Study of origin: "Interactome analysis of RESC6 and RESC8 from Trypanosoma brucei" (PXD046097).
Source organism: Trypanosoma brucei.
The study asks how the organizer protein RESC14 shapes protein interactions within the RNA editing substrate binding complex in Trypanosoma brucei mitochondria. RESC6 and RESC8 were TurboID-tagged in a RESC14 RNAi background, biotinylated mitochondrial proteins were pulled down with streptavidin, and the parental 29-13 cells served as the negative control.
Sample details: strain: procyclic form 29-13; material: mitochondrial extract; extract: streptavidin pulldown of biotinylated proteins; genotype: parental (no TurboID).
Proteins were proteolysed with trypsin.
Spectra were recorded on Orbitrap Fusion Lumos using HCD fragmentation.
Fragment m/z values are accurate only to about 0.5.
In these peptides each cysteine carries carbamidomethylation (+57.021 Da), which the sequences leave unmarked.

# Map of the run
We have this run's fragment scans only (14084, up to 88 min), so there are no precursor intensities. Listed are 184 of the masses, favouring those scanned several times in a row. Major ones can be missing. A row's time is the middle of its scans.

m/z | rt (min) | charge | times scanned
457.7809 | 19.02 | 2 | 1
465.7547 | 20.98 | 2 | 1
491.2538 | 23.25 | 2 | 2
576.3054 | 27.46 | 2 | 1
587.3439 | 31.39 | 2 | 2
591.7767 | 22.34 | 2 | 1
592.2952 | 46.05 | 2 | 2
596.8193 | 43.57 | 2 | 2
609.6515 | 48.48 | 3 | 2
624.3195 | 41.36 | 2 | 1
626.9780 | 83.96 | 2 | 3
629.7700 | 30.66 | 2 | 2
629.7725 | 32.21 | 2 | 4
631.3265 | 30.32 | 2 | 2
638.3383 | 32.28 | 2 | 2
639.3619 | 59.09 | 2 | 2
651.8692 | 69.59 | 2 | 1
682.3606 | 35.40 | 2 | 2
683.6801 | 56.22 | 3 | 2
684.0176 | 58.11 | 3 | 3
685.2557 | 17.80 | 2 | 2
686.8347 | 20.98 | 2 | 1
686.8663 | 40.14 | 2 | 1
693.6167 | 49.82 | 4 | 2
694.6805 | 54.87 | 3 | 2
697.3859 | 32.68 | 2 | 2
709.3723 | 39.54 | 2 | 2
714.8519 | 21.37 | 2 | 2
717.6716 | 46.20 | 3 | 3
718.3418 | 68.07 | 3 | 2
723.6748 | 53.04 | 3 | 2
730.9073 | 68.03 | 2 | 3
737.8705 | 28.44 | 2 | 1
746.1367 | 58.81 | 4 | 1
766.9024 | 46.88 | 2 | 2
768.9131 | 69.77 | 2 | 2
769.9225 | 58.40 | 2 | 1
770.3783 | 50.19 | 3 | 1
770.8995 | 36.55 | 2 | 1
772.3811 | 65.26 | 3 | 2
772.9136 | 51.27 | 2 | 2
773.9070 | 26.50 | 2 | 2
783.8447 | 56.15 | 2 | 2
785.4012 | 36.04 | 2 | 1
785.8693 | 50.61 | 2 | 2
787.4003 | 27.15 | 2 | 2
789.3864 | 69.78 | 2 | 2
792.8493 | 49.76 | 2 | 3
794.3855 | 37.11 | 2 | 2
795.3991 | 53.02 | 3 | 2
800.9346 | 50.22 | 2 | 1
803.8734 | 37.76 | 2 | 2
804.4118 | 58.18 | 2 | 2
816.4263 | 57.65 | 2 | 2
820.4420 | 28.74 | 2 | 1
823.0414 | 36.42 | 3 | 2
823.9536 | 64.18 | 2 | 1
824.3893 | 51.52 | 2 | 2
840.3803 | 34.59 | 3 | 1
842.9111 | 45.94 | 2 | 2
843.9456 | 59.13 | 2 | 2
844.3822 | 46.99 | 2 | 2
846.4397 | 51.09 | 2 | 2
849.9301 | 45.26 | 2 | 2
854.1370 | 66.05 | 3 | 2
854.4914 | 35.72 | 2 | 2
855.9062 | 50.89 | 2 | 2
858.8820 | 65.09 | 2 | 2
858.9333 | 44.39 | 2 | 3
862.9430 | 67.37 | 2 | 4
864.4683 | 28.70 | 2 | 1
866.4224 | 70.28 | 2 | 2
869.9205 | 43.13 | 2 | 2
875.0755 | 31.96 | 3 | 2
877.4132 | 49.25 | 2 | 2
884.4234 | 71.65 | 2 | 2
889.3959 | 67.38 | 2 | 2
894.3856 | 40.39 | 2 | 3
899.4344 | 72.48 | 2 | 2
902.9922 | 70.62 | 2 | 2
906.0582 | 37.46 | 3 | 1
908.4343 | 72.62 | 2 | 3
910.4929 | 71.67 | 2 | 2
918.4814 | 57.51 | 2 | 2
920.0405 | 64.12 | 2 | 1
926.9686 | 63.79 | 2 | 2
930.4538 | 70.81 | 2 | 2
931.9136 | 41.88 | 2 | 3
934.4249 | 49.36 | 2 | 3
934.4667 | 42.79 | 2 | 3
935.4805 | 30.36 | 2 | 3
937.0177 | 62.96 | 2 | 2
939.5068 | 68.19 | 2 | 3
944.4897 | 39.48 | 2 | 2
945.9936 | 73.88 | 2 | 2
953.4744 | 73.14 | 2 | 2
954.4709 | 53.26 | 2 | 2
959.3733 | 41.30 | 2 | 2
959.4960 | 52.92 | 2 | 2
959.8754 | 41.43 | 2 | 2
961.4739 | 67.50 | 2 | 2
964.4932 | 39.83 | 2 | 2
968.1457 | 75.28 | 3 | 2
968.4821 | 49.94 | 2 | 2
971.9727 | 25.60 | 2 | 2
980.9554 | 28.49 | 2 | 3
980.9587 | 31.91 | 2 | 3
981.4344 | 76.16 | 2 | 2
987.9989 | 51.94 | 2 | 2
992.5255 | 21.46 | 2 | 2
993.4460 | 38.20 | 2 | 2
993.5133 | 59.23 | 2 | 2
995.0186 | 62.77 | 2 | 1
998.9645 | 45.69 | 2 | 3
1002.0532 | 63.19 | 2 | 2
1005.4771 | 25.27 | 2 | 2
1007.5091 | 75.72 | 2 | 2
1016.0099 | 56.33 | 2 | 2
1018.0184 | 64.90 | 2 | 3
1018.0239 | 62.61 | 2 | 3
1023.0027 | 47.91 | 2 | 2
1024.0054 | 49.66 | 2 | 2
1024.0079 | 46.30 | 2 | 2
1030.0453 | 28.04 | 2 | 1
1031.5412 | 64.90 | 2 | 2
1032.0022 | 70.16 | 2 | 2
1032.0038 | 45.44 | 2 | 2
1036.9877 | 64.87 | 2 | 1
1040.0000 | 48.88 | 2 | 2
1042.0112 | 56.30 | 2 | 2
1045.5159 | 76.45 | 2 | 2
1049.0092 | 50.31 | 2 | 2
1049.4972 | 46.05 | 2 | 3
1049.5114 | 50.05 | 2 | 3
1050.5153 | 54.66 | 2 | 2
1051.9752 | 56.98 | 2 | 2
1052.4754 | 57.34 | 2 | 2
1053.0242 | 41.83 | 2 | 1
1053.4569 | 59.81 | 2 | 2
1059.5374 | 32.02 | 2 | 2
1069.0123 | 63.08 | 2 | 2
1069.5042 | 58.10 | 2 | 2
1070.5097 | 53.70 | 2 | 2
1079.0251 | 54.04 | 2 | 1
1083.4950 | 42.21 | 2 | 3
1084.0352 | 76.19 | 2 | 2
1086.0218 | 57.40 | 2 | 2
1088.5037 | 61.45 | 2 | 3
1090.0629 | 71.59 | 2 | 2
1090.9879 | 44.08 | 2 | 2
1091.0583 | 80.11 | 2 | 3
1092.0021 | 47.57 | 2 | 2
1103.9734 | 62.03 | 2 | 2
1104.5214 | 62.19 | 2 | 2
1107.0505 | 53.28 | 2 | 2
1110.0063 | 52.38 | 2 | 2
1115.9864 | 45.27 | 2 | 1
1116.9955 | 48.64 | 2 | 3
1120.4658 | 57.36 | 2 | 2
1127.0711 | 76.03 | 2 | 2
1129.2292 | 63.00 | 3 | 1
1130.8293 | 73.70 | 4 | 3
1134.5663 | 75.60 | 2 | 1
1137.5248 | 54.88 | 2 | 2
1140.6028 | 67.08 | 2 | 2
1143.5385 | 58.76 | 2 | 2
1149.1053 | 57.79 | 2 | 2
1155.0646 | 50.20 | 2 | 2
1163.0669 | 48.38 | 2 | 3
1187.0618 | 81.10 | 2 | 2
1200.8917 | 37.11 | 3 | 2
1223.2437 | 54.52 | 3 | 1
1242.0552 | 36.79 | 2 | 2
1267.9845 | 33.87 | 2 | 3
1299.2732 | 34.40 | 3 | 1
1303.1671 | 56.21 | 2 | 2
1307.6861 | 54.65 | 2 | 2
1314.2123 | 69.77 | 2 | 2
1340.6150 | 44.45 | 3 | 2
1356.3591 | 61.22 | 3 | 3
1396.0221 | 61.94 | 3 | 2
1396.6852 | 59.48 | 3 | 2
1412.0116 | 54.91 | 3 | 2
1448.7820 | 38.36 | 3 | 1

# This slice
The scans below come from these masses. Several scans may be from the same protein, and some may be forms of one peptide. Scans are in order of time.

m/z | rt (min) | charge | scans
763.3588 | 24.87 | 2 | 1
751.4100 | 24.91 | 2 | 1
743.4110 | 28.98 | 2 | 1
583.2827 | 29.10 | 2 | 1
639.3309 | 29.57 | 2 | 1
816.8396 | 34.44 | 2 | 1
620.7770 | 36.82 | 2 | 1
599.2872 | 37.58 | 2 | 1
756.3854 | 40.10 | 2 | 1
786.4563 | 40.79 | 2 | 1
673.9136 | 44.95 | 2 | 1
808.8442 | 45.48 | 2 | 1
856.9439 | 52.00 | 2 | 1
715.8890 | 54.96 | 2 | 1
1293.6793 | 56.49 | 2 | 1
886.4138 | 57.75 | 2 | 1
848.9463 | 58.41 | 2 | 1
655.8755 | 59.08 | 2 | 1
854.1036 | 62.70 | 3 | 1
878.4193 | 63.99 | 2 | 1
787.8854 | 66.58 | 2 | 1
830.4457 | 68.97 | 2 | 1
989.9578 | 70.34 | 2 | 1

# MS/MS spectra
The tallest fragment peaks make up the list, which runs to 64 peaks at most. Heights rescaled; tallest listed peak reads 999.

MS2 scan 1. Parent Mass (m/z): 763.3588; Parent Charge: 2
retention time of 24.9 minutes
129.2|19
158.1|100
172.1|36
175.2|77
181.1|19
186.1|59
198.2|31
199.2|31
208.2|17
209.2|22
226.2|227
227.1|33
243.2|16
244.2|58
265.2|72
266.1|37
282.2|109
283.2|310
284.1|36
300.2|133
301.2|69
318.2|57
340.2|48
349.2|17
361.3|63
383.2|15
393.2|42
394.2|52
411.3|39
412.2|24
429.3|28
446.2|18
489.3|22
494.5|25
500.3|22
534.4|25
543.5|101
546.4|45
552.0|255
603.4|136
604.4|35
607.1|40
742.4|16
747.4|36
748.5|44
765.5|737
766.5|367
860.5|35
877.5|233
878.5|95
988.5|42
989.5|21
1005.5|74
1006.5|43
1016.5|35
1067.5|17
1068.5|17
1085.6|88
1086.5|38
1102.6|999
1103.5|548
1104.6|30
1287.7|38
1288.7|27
Sequence: none found

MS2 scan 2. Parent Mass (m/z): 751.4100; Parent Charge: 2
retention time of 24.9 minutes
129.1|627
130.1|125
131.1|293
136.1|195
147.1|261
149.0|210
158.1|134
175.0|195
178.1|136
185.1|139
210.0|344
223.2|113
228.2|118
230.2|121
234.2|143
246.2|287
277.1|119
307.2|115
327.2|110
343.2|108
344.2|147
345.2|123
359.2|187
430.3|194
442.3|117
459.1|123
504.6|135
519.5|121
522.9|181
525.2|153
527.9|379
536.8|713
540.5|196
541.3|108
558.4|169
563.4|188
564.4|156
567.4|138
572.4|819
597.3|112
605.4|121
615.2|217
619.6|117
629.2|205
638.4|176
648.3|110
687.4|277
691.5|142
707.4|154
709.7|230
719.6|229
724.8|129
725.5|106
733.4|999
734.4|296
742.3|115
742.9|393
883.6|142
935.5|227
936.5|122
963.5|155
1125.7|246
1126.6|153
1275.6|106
Sequence: KTM(ox)EINTTHAIVK
Probability correct: 0.99
Fragment ions:
- b6, 733.4
- b10++, 572.4
- b9++, 536.8
- y1-H2O, 129.1
- b9-H2O++, 527.9
- b6 M+1, 734.4
- y2, 246.2
- y12++, 687.4
- y1, 147.1
- y10, 1125.7
- b8, 935.5
- y4, 430.3
- y3, 359.2
- y10 M+1, 1126.6
- y8, 883.6
- y5, 567.4
- b8 M+1, 936.5
- b2, 230.2
- y2-H2O, 228.2
- y8++, 442.3
- parent-H2O++, 742.3

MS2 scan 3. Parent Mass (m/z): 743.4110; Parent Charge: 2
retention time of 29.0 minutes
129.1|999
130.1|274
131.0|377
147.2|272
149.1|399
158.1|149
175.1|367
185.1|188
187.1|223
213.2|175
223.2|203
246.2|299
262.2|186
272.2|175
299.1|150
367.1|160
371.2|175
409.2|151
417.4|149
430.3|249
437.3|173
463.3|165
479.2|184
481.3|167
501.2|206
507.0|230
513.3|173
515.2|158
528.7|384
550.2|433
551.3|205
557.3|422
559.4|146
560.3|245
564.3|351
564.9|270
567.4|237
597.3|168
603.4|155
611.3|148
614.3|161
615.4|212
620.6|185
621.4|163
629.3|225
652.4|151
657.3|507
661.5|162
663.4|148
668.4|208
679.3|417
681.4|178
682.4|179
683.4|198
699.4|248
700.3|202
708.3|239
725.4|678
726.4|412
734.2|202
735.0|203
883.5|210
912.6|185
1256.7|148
Against scan 2, the neutral mass is about 16.00 Da lighter. Shared peaks include scan 2's y1, y2, y4, y5 and y8. Shifted by that mass, divided by the ion's charge: scan 2's b9++ to 528.7, b10++ to 564.3, y12++ to 679.3.
Sequence: KTMEINTTHAIVK
Probability correct: 0.99
Fragment ions:
- y1-H2O, 129.1
- y12++, 679.3
- b9++, 528.7
- b10++, 564.3
- y2, 246.2
- y1, 147.2
- y4, 430.3
- b6-H2O, 699.4
- y5, 567.4
- y8, 883.5
- y6, 668.4
- b2-NH3, 213.2
- b5, 603.4
- y11, 1256.7

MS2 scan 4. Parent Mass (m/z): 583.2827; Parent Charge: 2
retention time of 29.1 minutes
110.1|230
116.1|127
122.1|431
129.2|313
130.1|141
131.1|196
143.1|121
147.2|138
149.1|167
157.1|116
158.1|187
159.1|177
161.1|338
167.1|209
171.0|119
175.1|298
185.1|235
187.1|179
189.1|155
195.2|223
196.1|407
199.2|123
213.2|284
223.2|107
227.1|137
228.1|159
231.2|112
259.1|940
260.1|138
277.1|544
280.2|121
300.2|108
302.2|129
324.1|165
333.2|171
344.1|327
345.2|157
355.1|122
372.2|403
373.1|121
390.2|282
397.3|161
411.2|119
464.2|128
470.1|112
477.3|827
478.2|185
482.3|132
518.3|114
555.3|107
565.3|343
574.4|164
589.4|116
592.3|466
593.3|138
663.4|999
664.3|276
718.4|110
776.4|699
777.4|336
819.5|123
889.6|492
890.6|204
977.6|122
Sequence: EM(ox)ILADSASGR
Probability correct: 0.99
Fragment ions:
- y7, 663.4
- b2-H2O, 259.1
- y5, 477.3
- y8, 776.4
- b2, 277.1
- y9, 889.6
- y6, 592.3
- b3-H2O, 372.2
- y8 M+1, 777.4
- y1, 175.1
- b3 or y4, 390.2
- y7 M+1, 664.3
- y9 M+1, 890.6
- y5 M+1, 478.2
- y6 M+1, 593.3
- y3-NH3, 302.2
- a8, 819.5
- b3-H2O M+1, 373.1
- y1-H2O, 157.1

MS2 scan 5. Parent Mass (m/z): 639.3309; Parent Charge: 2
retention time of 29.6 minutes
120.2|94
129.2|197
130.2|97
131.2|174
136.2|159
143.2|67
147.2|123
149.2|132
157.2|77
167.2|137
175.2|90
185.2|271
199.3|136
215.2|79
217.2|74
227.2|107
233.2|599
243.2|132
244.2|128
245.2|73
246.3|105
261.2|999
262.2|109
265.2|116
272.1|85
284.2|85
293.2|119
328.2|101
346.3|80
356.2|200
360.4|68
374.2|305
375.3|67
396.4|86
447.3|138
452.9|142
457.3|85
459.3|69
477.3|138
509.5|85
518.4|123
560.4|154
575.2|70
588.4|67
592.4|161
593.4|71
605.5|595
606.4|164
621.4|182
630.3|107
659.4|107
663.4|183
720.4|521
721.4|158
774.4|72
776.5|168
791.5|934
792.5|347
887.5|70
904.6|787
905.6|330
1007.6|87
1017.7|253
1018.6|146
Sequence: EMILADSASGRK
Probability correct: 0.99
Fragment ions:
- b2, 261.2
- y8, 791.5
- y9, 904.6
- a2, 233.2
- y6, 605.5
- y7, 720.4
- y8 M+1, 792.5
- y9 M+1, 905.6
- b3, 374.2
- y10, 1017.7
- b3-H2O, 356.2
- y1-H2O, 129.2
- y6 M+1, 606.4
- y7 M+1, 721.4
- y10 M+1, 1018.6
- y9++, 452.9
- y4, 447.3
- b2-H2O, 243.2
- y1, 147.2
- y5, 518.4
- parent-H2O++, 630.3
- y8++, 396.4
- y10++, 509.5
- a3, 346.3
- y8-NH3, 774.4
- y9-NH3, 887.5
- a4, 459.3
- y3, 360.4
- b3 M+1, 375.3
- y6-NH3, 588.4

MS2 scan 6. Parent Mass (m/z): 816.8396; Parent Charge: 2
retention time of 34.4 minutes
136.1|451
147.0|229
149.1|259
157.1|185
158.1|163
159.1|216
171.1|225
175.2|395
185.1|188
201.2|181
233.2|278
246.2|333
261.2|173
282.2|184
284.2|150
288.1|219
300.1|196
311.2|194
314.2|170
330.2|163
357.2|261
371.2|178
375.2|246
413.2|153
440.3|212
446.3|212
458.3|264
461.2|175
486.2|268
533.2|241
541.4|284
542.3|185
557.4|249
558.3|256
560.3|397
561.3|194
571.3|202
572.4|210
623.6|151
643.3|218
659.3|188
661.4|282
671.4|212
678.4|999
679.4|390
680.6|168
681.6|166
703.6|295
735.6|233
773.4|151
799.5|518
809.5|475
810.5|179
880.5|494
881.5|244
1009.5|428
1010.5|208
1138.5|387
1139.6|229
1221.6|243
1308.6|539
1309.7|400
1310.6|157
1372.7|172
Sequence: YPSM(ox)EEAMPENYR
Probability correct: 0.99
Fragment ions:
- y5, 678.4
- y7, 880.5
- y6, 809.5
- y8, 1009.5
- y1, 175.2
- y5 M+1, 679.4
- y9, 1138.5
- y5-NH3, 661.4
- a2, 233.2
- y7 M+1, 881.5
- y12++, 735.6
- y9 M+1, 1139.6
- y10++, 643.3
- y8 M+1, 1010.5
- y6 M+1, 810.5
- b2, 261.2
- y11, 1372.7
- b3-H2O, 330.2

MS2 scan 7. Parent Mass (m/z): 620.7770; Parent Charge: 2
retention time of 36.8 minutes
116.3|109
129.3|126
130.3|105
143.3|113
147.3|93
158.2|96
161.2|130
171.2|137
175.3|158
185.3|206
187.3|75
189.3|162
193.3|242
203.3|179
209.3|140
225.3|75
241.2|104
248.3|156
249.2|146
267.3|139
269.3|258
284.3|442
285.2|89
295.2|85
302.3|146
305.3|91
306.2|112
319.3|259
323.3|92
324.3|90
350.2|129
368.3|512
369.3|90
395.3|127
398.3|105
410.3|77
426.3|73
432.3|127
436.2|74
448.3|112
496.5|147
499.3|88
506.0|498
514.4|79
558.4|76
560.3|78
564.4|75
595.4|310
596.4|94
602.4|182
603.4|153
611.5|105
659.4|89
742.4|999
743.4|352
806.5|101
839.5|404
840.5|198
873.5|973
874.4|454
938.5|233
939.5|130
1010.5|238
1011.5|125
Sequence: TEHMFFEGSR
Probability correct: 0.99
Fragment ions:
- y6, 742.4
- y7, 873.5
- b3, 368.3
- y8++, 506.0
- y7 M+1, 874.4
- y6 M+1, 743.4
- y5, 595.4
- y3, 319.3
- y8, 1010.5
- y1, 175.3
- y3-NH3, 302.3
- b3-H2O, 350.2
- y8 M+1, 1011.5
- y4, 448.3
- y1-NH3, 158.2
- y5 M+1, 596.4
- b3 M+1, 369.3
- b4, 499.3

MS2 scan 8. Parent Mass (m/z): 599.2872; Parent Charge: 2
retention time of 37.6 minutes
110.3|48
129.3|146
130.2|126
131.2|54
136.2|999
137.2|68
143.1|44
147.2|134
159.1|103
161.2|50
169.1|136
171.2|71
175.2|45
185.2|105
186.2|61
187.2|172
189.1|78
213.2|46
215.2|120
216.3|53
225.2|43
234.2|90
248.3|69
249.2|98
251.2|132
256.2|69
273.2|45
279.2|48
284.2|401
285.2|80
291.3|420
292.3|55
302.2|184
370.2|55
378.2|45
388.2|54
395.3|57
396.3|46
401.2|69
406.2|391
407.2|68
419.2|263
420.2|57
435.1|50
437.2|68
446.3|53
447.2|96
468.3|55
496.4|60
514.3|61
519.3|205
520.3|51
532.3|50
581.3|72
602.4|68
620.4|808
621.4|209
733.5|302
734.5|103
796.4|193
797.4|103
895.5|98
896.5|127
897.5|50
Sequence: EGDYITIDGSK
Probability correct: 0.99
Fragment ions:
- Y immonium, 136.2
- y6, 620.4
- y3, 291.3
- b3-H2O, 284.2
- y4, 406.2
- y7, 733.5
- y6 M+1, 621.4
- y5, 519.3
- b3, 302.2
- b2, 187.2
- b2-H2O, 169.1
- y1, 147.2
- y5-H2O++, 251.2
- y8, 896.5
- a2, 159.1
- y7 M+1, 734.5
- b4-H2O, 447.2
- y2, 234.2
- a4, 437.2
- y6-H2O, 602.4
- y4 M+1, 407.2
- y4-H2O, 388.2
- y5 M+1, 520.3
- y8 M+1, 897.5
- y3-H2O, 273.2

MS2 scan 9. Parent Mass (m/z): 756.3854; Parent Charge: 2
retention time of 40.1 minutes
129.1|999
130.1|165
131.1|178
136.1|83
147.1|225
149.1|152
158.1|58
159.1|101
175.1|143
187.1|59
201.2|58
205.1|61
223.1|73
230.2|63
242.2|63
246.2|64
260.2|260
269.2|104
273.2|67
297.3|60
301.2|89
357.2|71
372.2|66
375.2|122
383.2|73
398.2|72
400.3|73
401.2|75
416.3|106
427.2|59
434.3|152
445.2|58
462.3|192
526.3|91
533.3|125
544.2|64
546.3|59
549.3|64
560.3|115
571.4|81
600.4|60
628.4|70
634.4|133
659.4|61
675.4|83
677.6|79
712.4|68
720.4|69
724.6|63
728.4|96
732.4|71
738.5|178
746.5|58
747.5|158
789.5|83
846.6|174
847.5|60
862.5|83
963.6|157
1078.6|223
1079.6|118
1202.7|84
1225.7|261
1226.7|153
Sequence: GTKFDTDLTASDLK
Probability correct: 0.99
Fragment ions:
- y1-H2O, 129.1
- y11, 1225.7
- y2, 260.2
- y1, 147.1
- y10, 1078.6
- y4, 462.3
- a2, 131.1
- y9, 963.6
- y11 M+1, 1226.7
- b4, 434.3
- y6, 634.4
- y5, 533.3
- y3, 375.2
- y10 M+1, 1079.6
- b4-H2O, 416.3
- b3-H2O, 269.2
- b2, 159.1
- y8, 862.5
- y12++, 677.6
- b7++, 383.2
- y3-H2O, 357.2
- b5, 549.3
- y2-H2O, 242.2
- y4-NH3, 445.2

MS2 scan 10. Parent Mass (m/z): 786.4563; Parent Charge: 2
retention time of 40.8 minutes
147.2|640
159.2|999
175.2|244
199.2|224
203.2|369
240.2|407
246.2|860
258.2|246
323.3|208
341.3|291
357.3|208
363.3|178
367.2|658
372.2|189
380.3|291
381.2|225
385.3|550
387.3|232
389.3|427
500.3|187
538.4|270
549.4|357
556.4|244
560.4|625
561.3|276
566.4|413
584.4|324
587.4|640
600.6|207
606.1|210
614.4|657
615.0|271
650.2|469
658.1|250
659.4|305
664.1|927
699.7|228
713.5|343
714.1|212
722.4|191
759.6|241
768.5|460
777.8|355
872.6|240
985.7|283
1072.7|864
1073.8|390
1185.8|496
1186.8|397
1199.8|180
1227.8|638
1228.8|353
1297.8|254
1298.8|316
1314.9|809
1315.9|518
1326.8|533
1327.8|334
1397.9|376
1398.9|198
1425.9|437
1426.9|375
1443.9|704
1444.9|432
Sequence: KEELSLIREEVVK
Probability correct: 0.99
Fragment ions:
- b11++, 664.1
- y9, 1072.7
- y2, 246.2
- y11, 1314.9
- y12, 1443.9
- b10++, 614.4
- y1, 147.2
- b5, 587.4
- b10, 1227.8
- b11, 1326.8
- y11 M+1, 1315.9
- y10, 1185.8
- b12, 1425.9
- y12 M+1, 1444.9
- b2-H2O, 240.2
- y10 M+1, 1186.8
- y9 M+1, 1073.8
- b12 M+1, 1426.9
- parent-H2O++, 777.8
- b10 M+1, 1228.8
- b12++ or y12-H2O++, 713.5
- b11 M+1, 1327.8
- y6++, 380.3
- y8, 985.7
- y11-NH3, 1297.8
- y11++, 658.1
- b2, 258.2
- y6, 759.6
- y7, 872.6
- b3, 387.3
- y12++, 722.4
- b4, 500.3
- a10, 1199.8

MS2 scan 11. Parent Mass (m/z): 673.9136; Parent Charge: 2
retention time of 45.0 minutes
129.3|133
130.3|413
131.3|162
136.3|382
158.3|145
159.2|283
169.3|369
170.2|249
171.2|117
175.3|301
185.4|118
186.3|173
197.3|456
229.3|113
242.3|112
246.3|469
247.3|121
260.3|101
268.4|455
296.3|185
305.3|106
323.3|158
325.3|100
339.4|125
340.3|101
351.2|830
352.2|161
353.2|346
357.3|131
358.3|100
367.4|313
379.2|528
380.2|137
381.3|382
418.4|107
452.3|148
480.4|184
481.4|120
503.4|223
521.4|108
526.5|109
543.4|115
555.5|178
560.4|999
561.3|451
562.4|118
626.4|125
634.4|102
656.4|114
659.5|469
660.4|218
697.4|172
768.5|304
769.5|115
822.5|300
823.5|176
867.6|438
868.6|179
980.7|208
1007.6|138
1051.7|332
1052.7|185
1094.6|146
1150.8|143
Sequence: VPVAIVAAAHASIK
Probability correct: 0.99
Fragment ions:
- b2, 197.3
- a3, 268.4
- y9, 867.6
- a2, 169.3
- y11, 1051.7
- b4, 367.4
- y8, 768.5
- y10, 980.7
- y11 M+1, 1052.7
- b3, 296.3
- b5, 480.4
- y9 M+1, 868.6
- y5, 555.5
- y7, 697.4
- a5, 452.3
- y12, 1150.8
- a4, 339.4
- y6, 626.4
- y8 M+1, 769.5
- y2-H2O, 242.3
- y11++, 526.5
- y4, 418.4
- y2, 260.3

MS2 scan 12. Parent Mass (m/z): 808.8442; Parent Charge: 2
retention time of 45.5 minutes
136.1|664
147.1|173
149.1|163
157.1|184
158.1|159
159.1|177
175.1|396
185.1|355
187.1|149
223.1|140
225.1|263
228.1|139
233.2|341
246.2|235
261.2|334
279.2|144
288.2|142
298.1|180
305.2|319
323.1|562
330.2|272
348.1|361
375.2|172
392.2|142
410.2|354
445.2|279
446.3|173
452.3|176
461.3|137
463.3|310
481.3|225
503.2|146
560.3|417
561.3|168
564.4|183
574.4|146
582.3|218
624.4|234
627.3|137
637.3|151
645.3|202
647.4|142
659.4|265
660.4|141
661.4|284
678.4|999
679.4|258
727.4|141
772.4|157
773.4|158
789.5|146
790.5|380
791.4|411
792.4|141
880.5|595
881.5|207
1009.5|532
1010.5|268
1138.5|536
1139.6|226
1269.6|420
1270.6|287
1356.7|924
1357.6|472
Compared with scan 6, this peptide measures about 15.99 Da lighter. Shared peaks include scan 6's b2, y1, y5, y7, y8 and y9. Moved by the same mass, divided by the ion's charge: scan 6's y11 to 1356.7, y12++ to 727.4.
Sequence: YPSMEEAMPENYR
Probability correct: 0.99
Fragment ions:
- y5, 678.4
- y11, 1356.7
- y7, 880.5
- y9, 1138.5
- y8, 1009.5
- y11 M+1, 1357.6
- y10, 1269.6
- y1, 175.1
- b7-H2O, 790.5
- b3, 348.1
- a2, 233.2
- b2, 261.2
- y10 M+1, 1270.6
- y5-NH3, 661.4
- b3-H2O, 330.2
- y8 M+1, 1010.5
- y5 M+1, 679.4
- y9 M+1, 1139.6
- y7 M+1, 881.5
- y1-H2O, 157.1
- y4-NH3, 564.4
- y3, 452.3
- y12++, 727.4
- b4-H2O, 461.3

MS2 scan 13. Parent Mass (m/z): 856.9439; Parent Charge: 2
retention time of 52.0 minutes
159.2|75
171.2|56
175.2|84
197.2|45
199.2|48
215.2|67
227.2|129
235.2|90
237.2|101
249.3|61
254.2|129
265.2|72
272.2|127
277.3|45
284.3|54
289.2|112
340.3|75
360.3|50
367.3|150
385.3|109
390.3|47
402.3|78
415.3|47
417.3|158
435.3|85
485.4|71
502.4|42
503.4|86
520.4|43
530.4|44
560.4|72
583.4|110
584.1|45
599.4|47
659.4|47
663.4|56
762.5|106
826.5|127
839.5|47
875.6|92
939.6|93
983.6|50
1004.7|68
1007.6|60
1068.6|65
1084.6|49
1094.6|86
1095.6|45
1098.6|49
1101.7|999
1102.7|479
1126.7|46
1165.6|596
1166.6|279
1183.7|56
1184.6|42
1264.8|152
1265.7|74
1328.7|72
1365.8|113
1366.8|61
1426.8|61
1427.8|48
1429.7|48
Sequence: LGITYPEIYNM(ox)QVR
Probability correct: 0.99
Fragment ions:
- y9, 1165.6
- y9 M+1, 1166.6
- b4-H2O, 367.3
- y6, 826.5
- y9++, 583.4
- b4, 385.3
- y7, 939.6
- y1, 175.2
- y3, 402.3
- y10, 1328.7
- y8, 1068.6
- b2, 171.2
- y5, 663.4
- b3, 284.3
- y11, 1429.7
- b5-H2O, 530.4
- a5, 520.4

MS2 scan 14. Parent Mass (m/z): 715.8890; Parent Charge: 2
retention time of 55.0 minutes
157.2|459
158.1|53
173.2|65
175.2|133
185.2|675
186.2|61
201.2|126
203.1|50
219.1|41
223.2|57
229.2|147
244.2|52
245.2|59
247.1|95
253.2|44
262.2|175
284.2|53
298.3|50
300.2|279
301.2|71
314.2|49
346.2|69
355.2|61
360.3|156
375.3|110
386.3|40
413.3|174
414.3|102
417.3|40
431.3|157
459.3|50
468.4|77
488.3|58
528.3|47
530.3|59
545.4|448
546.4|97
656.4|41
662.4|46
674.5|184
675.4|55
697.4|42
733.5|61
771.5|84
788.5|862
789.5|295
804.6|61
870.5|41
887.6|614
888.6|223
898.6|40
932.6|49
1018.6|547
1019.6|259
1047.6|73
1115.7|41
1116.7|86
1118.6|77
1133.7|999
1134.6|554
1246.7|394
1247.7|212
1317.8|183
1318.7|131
Sequence: IAIDMVNEGLISR
Probability correct: 0.99
Fragment ions:
- y10, 1133.7
- y7, 788.5
- b2, 185.2
- y8, 887.6
- y10 M+1, 1134.6
- y9, 1018.6
- a2, 157.2
- y5, 545.4
- y11, 1246.7
- y7 M+1, 789.5
- y9 M+1, 1019.6
- y8 M+1, 888.6
- y11 M+1, 1247.7
- y6, 674.5
- y12, 1317.8
- y2, 262.2
- b4, 413.3
- y1, 175.2
- y12 M+1, 1318.7
- y3, 375.3
- y5 M+1, 546.4
- y10-NH3, 1116.7
- y7-NH3, 771.5
- y2-NH3, 245.2
- y4, 488.3
- y6 M+1, 675.4
- y2-H2O, 244.2
- b3, 298.3
- y5-NH3, 528.3
- y8-NH3, 870.5
- y6-H2O, 656.4
- y10-H2O, 1115.7

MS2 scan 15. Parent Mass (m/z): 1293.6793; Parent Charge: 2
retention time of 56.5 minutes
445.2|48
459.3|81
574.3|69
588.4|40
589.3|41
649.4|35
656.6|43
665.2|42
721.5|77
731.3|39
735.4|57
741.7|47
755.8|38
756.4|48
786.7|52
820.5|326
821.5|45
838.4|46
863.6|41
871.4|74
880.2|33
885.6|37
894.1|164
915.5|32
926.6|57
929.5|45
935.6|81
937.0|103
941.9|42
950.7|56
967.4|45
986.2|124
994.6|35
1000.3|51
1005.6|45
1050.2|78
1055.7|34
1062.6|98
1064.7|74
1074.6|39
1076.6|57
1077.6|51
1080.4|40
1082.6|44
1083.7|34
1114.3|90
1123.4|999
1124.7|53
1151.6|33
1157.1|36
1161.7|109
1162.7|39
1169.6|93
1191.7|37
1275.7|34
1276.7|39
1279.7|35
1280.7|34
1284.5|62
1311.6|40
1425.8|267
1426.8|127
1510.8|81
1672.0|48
Sequence: LLDPPLHEFVPHDAAAQFELAQK
Probability correct: 0.99
Fragment ions:
- y20++, 1123.4
- y13, 1425.8
- y13 M+1, 1426.8
- b10, 1161.7
- b9, 1062.6
- y20-H2O++, 1114.3
- y4, 459.3
- b13, 1510.8
- y6, 735.4
- y10, 1076.6
- y15, 1672.0
- y9, 1005.6
- y7, 863.6
- y5, 588.4
- y12-NH3, 1311.6
- b10 M+1, 1162.7
- y19++, 1074.6
- y11, 1191.7
- b6, 649.4
- b8, 915.5

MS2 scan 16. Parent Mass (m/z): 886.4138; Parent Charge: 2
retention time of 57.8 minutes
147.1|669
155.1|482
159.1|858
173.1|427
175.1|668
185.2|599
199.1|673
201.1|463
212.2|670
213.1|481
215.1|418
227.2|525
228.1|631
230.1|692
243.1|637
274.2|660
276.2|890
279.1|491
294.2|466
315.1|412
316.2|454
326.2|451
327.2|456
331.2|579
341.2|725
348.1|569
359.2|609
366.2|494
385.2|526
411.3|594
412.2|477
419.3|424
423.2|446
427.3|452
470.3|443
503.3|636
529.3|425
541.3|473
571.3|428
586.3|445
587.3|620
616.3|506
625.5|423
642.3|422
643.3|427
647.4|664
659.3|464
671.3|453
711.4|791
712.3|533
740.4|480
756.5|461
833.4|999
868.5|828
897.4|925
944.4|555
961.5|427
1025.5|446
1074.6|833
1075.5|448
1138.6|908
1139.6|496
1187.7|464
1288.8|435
Sequence: GSFQTILQWCQEM(ox)K
Probability correct: 0.99
Fragment ions:
- y6, 897.4
- y8, 1138.6
- y2-H2O, 276.2
- W immonium, 159.1
- y5, 711.4
- y1, 147.1
- b3-H2O, 274.2
- b5-H2O, 503.3
- b6-H2O, 616.3
- y8 M+1, 1139.6
- y2, 294.2
- y3, 423.2
- y7, 1025.5

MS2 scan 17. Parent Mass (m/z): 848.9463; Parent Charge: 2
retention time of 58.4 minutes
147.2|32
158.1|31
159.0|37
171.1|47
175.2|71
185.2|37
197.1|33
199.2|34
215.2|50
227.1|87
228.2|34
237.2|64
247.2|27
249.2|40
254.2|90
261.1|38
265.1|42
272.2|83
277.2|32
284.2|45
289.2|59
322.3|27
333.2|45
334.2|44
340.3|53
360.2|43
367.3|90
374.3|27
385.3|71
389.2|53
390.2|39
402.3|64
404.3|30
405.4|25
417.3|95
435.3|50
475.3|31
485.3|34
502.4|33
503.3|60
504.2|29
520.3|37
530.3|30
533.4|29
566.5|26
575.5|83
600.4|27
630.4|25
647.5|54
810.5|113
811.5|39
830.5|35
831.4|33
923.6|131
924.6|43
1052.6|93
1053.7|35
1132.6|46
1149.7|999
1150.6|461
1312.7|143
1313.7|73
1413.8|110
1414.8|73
Against scan 13, this peptide measures about 16.00 Da lighter. Recurring here: that scan's b2, b3, y1 and y3. Shifted by that mass: scan 13's y5 to 647.5, y6 to 810.5, y7 to 923.6, y8 to 1052.6, y9 to 1149.7.
Sequence: LGITYPEIYNMQVR
Probability correct: 0.99
Fragment ions:
- y9, 1149.7
- y9 M+1, 1150.6
- y10, 1312.7
- y7, 923.6
- y6, 810.5
- y11, 1413.8
- y8, 1052.6
- b4-H2O, 367.3
- y9++, 575.5
- y10 M+1, 1313.7
- y11 M+1, 1414.8
- y1, 175.2
- y3, 402.3
- y5, 647.5
- b2, 171.1
- y9-NH3, 1132.6
- b3, 284.2
- y7 M+1, 924.6
- y6 M+1, 811.5
- a5, 520.3
- y8 M+1, 1053.7
- b5-H2O, 530.3
- y4, 533.4
- y5-NH3, 630.4

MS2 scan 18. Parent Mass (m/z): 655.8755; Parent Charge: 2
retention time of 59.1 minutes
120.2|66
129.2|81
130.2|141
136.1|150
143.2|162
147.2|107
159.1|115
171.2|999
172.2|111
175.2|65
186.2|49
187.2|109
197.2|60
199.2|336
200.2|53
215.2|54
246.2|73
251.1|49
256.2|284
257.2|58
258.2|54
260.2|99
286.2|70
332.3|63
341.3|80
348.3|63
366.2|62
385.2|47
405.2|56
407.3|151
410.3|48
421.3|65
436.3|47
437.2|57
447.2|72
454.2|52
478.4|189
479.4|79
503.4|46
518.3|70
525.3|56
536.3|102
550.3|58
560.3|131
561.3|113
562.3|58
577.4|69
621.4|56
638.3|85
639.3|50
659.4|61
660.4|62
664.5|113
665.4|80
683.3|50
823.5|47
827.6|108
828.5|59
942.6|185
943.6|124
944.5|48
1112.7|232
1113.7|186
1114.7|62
Sequence: VVGIDYSVAFIK
Probability correct: 0.99
Fragment ions:
- a2, 171.2
- b2, 199.2
- b3, 256.2
- y10, 1112.7
- y4, 478.4
- y10 M+1, 1113.7
- y8, 942.6
- y3, 407.3
- Y immonium, 136.1
- y1-NH3, 130.2
- y8 M+1, 943.6
- y6, 664.5
- y7, 827.6
- y1, 147.2
- y2, 260.2
- y1-H2O, 129.2
- a4, 341.3
- y4 M+1, 479.4
- y5, 577.4
- F immonium, 120.2
- y7 M+1, 828.5

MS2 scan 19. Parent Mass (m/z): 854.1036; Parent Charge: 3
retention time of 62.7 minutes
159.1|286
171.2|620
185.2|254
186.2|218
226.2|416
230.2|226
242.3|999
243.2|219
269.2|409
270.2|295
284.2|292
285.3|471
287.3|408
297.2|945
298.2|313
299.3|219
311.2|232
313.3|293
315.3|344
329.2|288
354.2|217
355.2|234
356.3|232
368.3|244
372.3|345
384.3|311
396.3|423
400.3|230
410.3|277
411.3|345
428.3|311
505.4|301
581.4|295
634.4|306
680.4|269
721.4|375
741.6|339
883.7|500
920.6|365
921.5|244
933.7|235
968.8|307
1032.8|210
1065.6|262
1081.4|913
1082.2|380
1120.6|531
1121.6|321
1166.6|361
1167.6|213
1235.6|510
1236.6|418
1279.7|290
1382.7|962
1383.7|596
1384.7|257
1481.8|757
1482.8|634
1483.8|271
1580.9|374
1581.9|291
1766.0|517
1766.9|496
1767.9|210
Sequence: GLAASPGAAVGQVVFDAESAKEWSGR
Probability correct: 0.99
Fragment ions:
- b3, 242.3
- y12, 1382.7
- y21++, 1081.4
- y13, 1481.8
- y13 M+1, 1482.8
- b2, 171.2
- y12 M+1, 1383.7
- y10, 1120.6
- y16, 1766.0
- y11, 1235.6
- y16++, 883.7
- y16 M+1, 1766.9
- y11 M+1, 1236.6
- y14, 1580.9
- y8, 920.6
- y13++, 741.6
- y18++, 968.8
- y5, 634.4
- y4, 505.4
- b4, 313.3
- y14 M+1, 1581.9
- W immonium, 159.1
- y8 M+1, 921.5
- b5, 400.3
- y20++, 1032.8

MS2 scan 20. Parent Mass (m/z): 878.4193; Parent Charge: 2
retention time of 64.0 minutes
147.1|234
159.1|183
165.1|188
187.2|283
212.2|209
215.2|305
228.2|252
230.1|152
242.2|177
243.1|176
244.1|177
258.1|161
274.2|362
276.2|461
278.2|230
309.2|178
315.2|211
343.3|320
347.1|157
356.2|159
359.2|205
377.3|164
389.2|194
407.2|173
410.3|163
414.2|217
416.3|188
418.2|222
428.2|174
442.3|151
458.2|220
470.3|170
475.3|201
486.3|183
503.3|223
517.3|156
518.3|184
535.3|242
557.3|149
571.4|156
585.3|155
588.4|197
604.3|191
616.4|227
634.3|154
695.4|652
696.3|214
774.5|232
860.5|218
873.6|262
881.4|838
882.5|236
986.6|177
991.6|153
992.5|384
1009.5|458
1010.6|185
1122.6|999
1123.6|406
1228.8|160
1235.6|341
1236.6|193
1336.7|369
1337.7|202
Relative to scan 16, the neutral mass is about 15.99 Da lighter. The peaks in common include scan 16's y1. Shifted by that mass: scan 16's y2 to 278.2, y3 to 407.2, y5 to 695.4, y6 to 881.4, y7 to 1009.5.
Sequence: GSFQTILQWCQEMK
Probability correct: 0.99
Fragment ions:
- y8, 1122.6
- y6, 881.4
- y5, 695.4
- y7, 1009.5
- y8 M+1, 1123.6
- y7-NH3, 992.5
- y10, 1336.7
- b3-H2O, 274.2
- y9, 1235.6
- y4, 535.3
- y6 M+1, 882.5
- y1, 147.1
- y2, 278.2
- b6-H2O, 616.4
- b5-H2O, 503.3
- y5 M+1, 696.3
- y10 M+1, 1337.7
- y9 M+1, 1236.6
- y7 M+1, 1010.6
- y4-NH3, 518.3
- W immonium, 159.1
- y3, 407.2
- y4-H2O, 517.3
- b6, 634.3

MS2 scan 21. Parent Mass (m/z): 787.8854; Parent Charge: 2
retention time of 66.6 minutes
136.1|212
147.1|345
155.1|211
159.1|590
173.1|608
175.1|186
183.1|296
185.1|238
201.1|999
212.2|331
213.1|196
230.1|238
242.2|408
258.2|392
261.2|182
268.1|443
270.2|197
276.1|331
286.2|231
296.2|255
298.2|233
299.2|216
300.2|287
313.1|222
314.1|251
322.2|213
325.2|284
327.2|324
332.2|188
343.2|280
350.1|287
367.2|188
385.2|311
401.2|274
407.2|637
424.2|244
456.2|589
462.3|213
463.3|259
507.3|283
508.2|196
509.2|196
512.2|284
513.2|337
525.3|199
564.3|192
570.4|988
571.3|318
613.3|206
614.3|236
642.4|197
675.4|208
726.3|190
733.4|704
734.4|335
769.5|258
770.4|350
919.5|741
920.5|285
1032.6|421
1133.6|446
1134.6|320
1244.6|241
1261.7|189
Sequence: EAIQTLWYYMEK
Probability correct: 0.99
Fragment ions:
- b2, 201.1
- y4, 570.4
- y6, 919.5
- y5, 733.4
- y3, 407.2
- a2, 173.1
- W immonium, 159.1
- y8, 1133.6
- y7, 1032.6
- y2-H2O, 258.2
- y1, 147.1
- y5 M+1, 734.4
- y2, 276.1
- y8 M+1, 1134.6
- y4 M+1, 571.3
- b2-H2O, 183.1
- y6 M+1, 920.5
- b3-H2O, 296.2
- b3, 314.1
- b4-H2O, 424.2
- y9-NH3, 1244.6
- a3, 286.2
- Y immonium, 136.1
- b5-H2O, 525.3
- y9, 1261.7

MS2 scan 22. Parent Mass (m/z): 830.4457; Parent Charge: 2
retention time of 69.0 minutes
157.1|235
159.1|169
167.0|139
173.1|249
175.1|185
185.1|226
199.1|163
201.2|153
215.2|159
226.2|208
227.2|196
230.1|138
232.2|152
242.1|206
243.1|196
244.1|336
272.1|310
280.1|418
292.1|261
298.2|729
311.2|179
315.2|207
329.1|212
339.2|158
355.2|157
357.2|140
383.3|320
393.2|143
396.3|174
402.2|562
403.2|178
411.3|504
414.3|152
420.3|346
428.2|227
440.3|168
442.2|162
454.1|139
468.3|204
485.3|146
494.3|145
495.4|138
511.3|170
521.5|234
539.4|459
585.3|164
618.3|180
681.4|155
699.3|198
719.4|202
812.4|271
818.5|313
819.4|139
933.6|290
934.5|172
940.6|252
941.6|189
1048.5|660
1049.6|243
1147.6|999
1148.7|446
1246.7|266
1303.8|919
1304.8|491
Sequence: VGSLGVVDDVTCLLGR
Probability correct: 0.99
Fragment ions:
- y10, 1147.6
- y12, 1303.8
- y9, 1048.5
- y12 M+1, 1304.8
- y10 M+1, 1148.7
- b3, 244.1
- y7, 818.5
- y8, 933.6
- y11, 1246.7
- y9 M+1, 1049.6
- b2, 157.1
- b3-H2O, 226.2
- y6, 719.4
- y1, 175.1
- y5, 618.3
- b5-H2O, 396.3
- y8 M+1, 934.5
- y4-H2O, 440.3
- y2-NH3, 215.2
- b4-H2O, 339.2
- y2, 232.2
- b5, 414.3
- a6, 485.3
- b4, 357.2
- y7 M+1, 819.4

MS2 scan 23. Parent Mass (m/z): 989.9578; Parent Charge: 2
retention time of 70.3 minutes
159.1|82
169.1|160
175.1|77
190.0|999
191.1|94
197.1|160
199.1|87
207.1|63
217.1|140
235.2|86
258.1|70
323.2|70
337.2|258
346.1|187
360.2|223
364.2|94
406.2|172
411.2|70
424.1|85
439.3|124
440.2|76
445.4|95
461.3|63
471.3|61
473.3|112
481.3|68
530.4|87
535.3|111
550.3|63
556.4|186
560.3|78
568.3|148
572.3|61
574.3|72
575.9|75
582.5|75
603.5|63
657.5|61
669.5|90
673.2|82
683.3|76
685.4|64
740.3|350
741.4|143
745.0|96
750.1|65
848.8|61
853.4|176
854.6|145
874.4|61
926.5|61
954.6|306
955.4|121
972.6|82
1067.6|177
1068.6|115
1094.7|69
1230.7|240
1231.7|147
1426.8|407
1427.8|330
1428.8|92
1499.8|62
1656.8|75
Sequence: (ac)-M(ox)FSEPVYLTIGDEYEK
Probability correct: 0.99
Fragment ions:
- b1, 190.0
- y12, 1426.8
- y6, 740.3
- y12 M+1, 1427.8
- y8, 954.6
- b2, 337.2
- y10, 1230.7
- y9, 1067.6
- y7, 853.4
- b3-H2O, 406.2
- y4, 568.3
- y10 M+1, 1231.7
- y6 M+1, 741.4
- y3, 439.3
- y8 M+1, 955.4
- y9 M+1, 1068.6
- b4-H2O, 535.3
- b3, 424.1
- y5, 683.3
- y2-H2O, 258.1
- y4-H2O, 550.3

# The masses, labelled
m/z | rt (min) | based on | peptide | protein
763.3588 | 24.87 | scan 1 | not assigned | -
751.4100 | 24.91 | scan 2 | KTM(ox)EINTTHAIVK | Heat shock protein 83 (Q389P1)
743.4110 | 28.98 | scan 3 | KTMEINTTHAIVK | Heat shock protein 83 (Q389P1)
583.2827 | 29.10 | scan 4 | EM(ox)ILADSASGR | Pyruvate, phosphate dikinase (Q385E1)
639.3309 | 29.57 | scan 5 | EMILADSASGRK | Pyruvate, phosphate dikinase (Q385E1)
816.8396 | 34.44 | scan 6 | YPSM(ox)EEAMPENYR | Pyruvate, phosphate dikinase (Q385E1)
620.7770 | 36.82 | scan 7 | TEHMFFEGSR | Pyruvate, phosphate dikinase (Q385E1)
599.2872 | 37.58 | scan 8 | EGDYITIDGSK | Pyruvate, phosphate dikinase (Q385E1)
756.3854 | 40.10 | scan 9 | GTKFDTDLTASDLK | Pyruvate, phosphate dikinase (Q385E1)
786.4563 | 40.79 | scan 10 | KEELSLIREEVVK | Pyruvate, phosphate dikinase (Q385E1)
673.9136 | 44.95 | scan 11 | VPVAIVAAAHASIK | Pyruvate, phosphate dikinase (Q385E1)
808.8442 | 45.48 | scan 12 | YPSMEEAMPENYR | Pyruvate, phosphate dikinase (Q385E1)
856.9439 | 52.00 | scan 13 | LGITYPEIYNM(ox)QVR | Pyruvate, phosphate dikinase (Q385E1)
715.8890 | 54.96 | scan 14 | IAIDMVNEGLISR | Pyruvate, phosphate dikinase (Q385E1)
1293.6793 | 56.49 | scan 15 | LLDPPLHEFVPHDAAAQFELAQK | Pyruvate, phosphate dikinase (Q385E1)
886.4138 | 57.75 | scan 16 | GSFQTILQWCQEM(ox)K | Pyruvate, phosphate dikinase (Q385E1)
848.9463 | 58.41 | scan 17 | LGITYPEIYNMQVR | Pyruvate, phosphate dikinase (Q385E1)
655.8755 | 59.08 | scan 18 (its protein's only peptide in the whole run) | VVGIDYSVAFIK | Methyltransferase type 11 domain-containing protein (Q38FT0) (rests on one peptide)
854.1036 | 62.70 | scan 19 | GLAASPGAAVGQVVFDAESAKEWSGR | Pyruvate, phosphate dikinase (Q385E1)
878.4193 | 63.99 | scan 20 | GSFQTILQWCQEMK | Pyruvate, phosphate dikinase (Q385E1)
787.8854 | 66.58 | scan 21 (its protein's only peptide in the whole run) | EAIQTLWYYMEK | Tb04.26G5.300 (rests on one peptide)
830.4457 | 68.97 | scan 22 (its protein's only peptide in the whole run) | VGSLGVVDDVTCLLGR | Tb06.4F7.210 (rests on one peptide)
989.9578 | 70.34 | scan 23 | (ac)-M(ox)FSEPVYLTIGDEYEK | Cilia-and flagella-associated protein 96 (Q382W0)

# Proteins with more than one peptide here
- Scans 4, 5, 6, 7, 8, 9, 10, 11, 12, 13, 14, 15, 16, 17, 19 and 20: 13 peptides of Pyruvate, phosphate dikinase (Tb11.02.4150, Q385E1). These scans cover residues 170-183, 319-331, 377-389, 423-448, 518-528, 545-558, 588-597, 603-614, 644-666, 695-708, 736-748 and 884-897 of its 913 residues.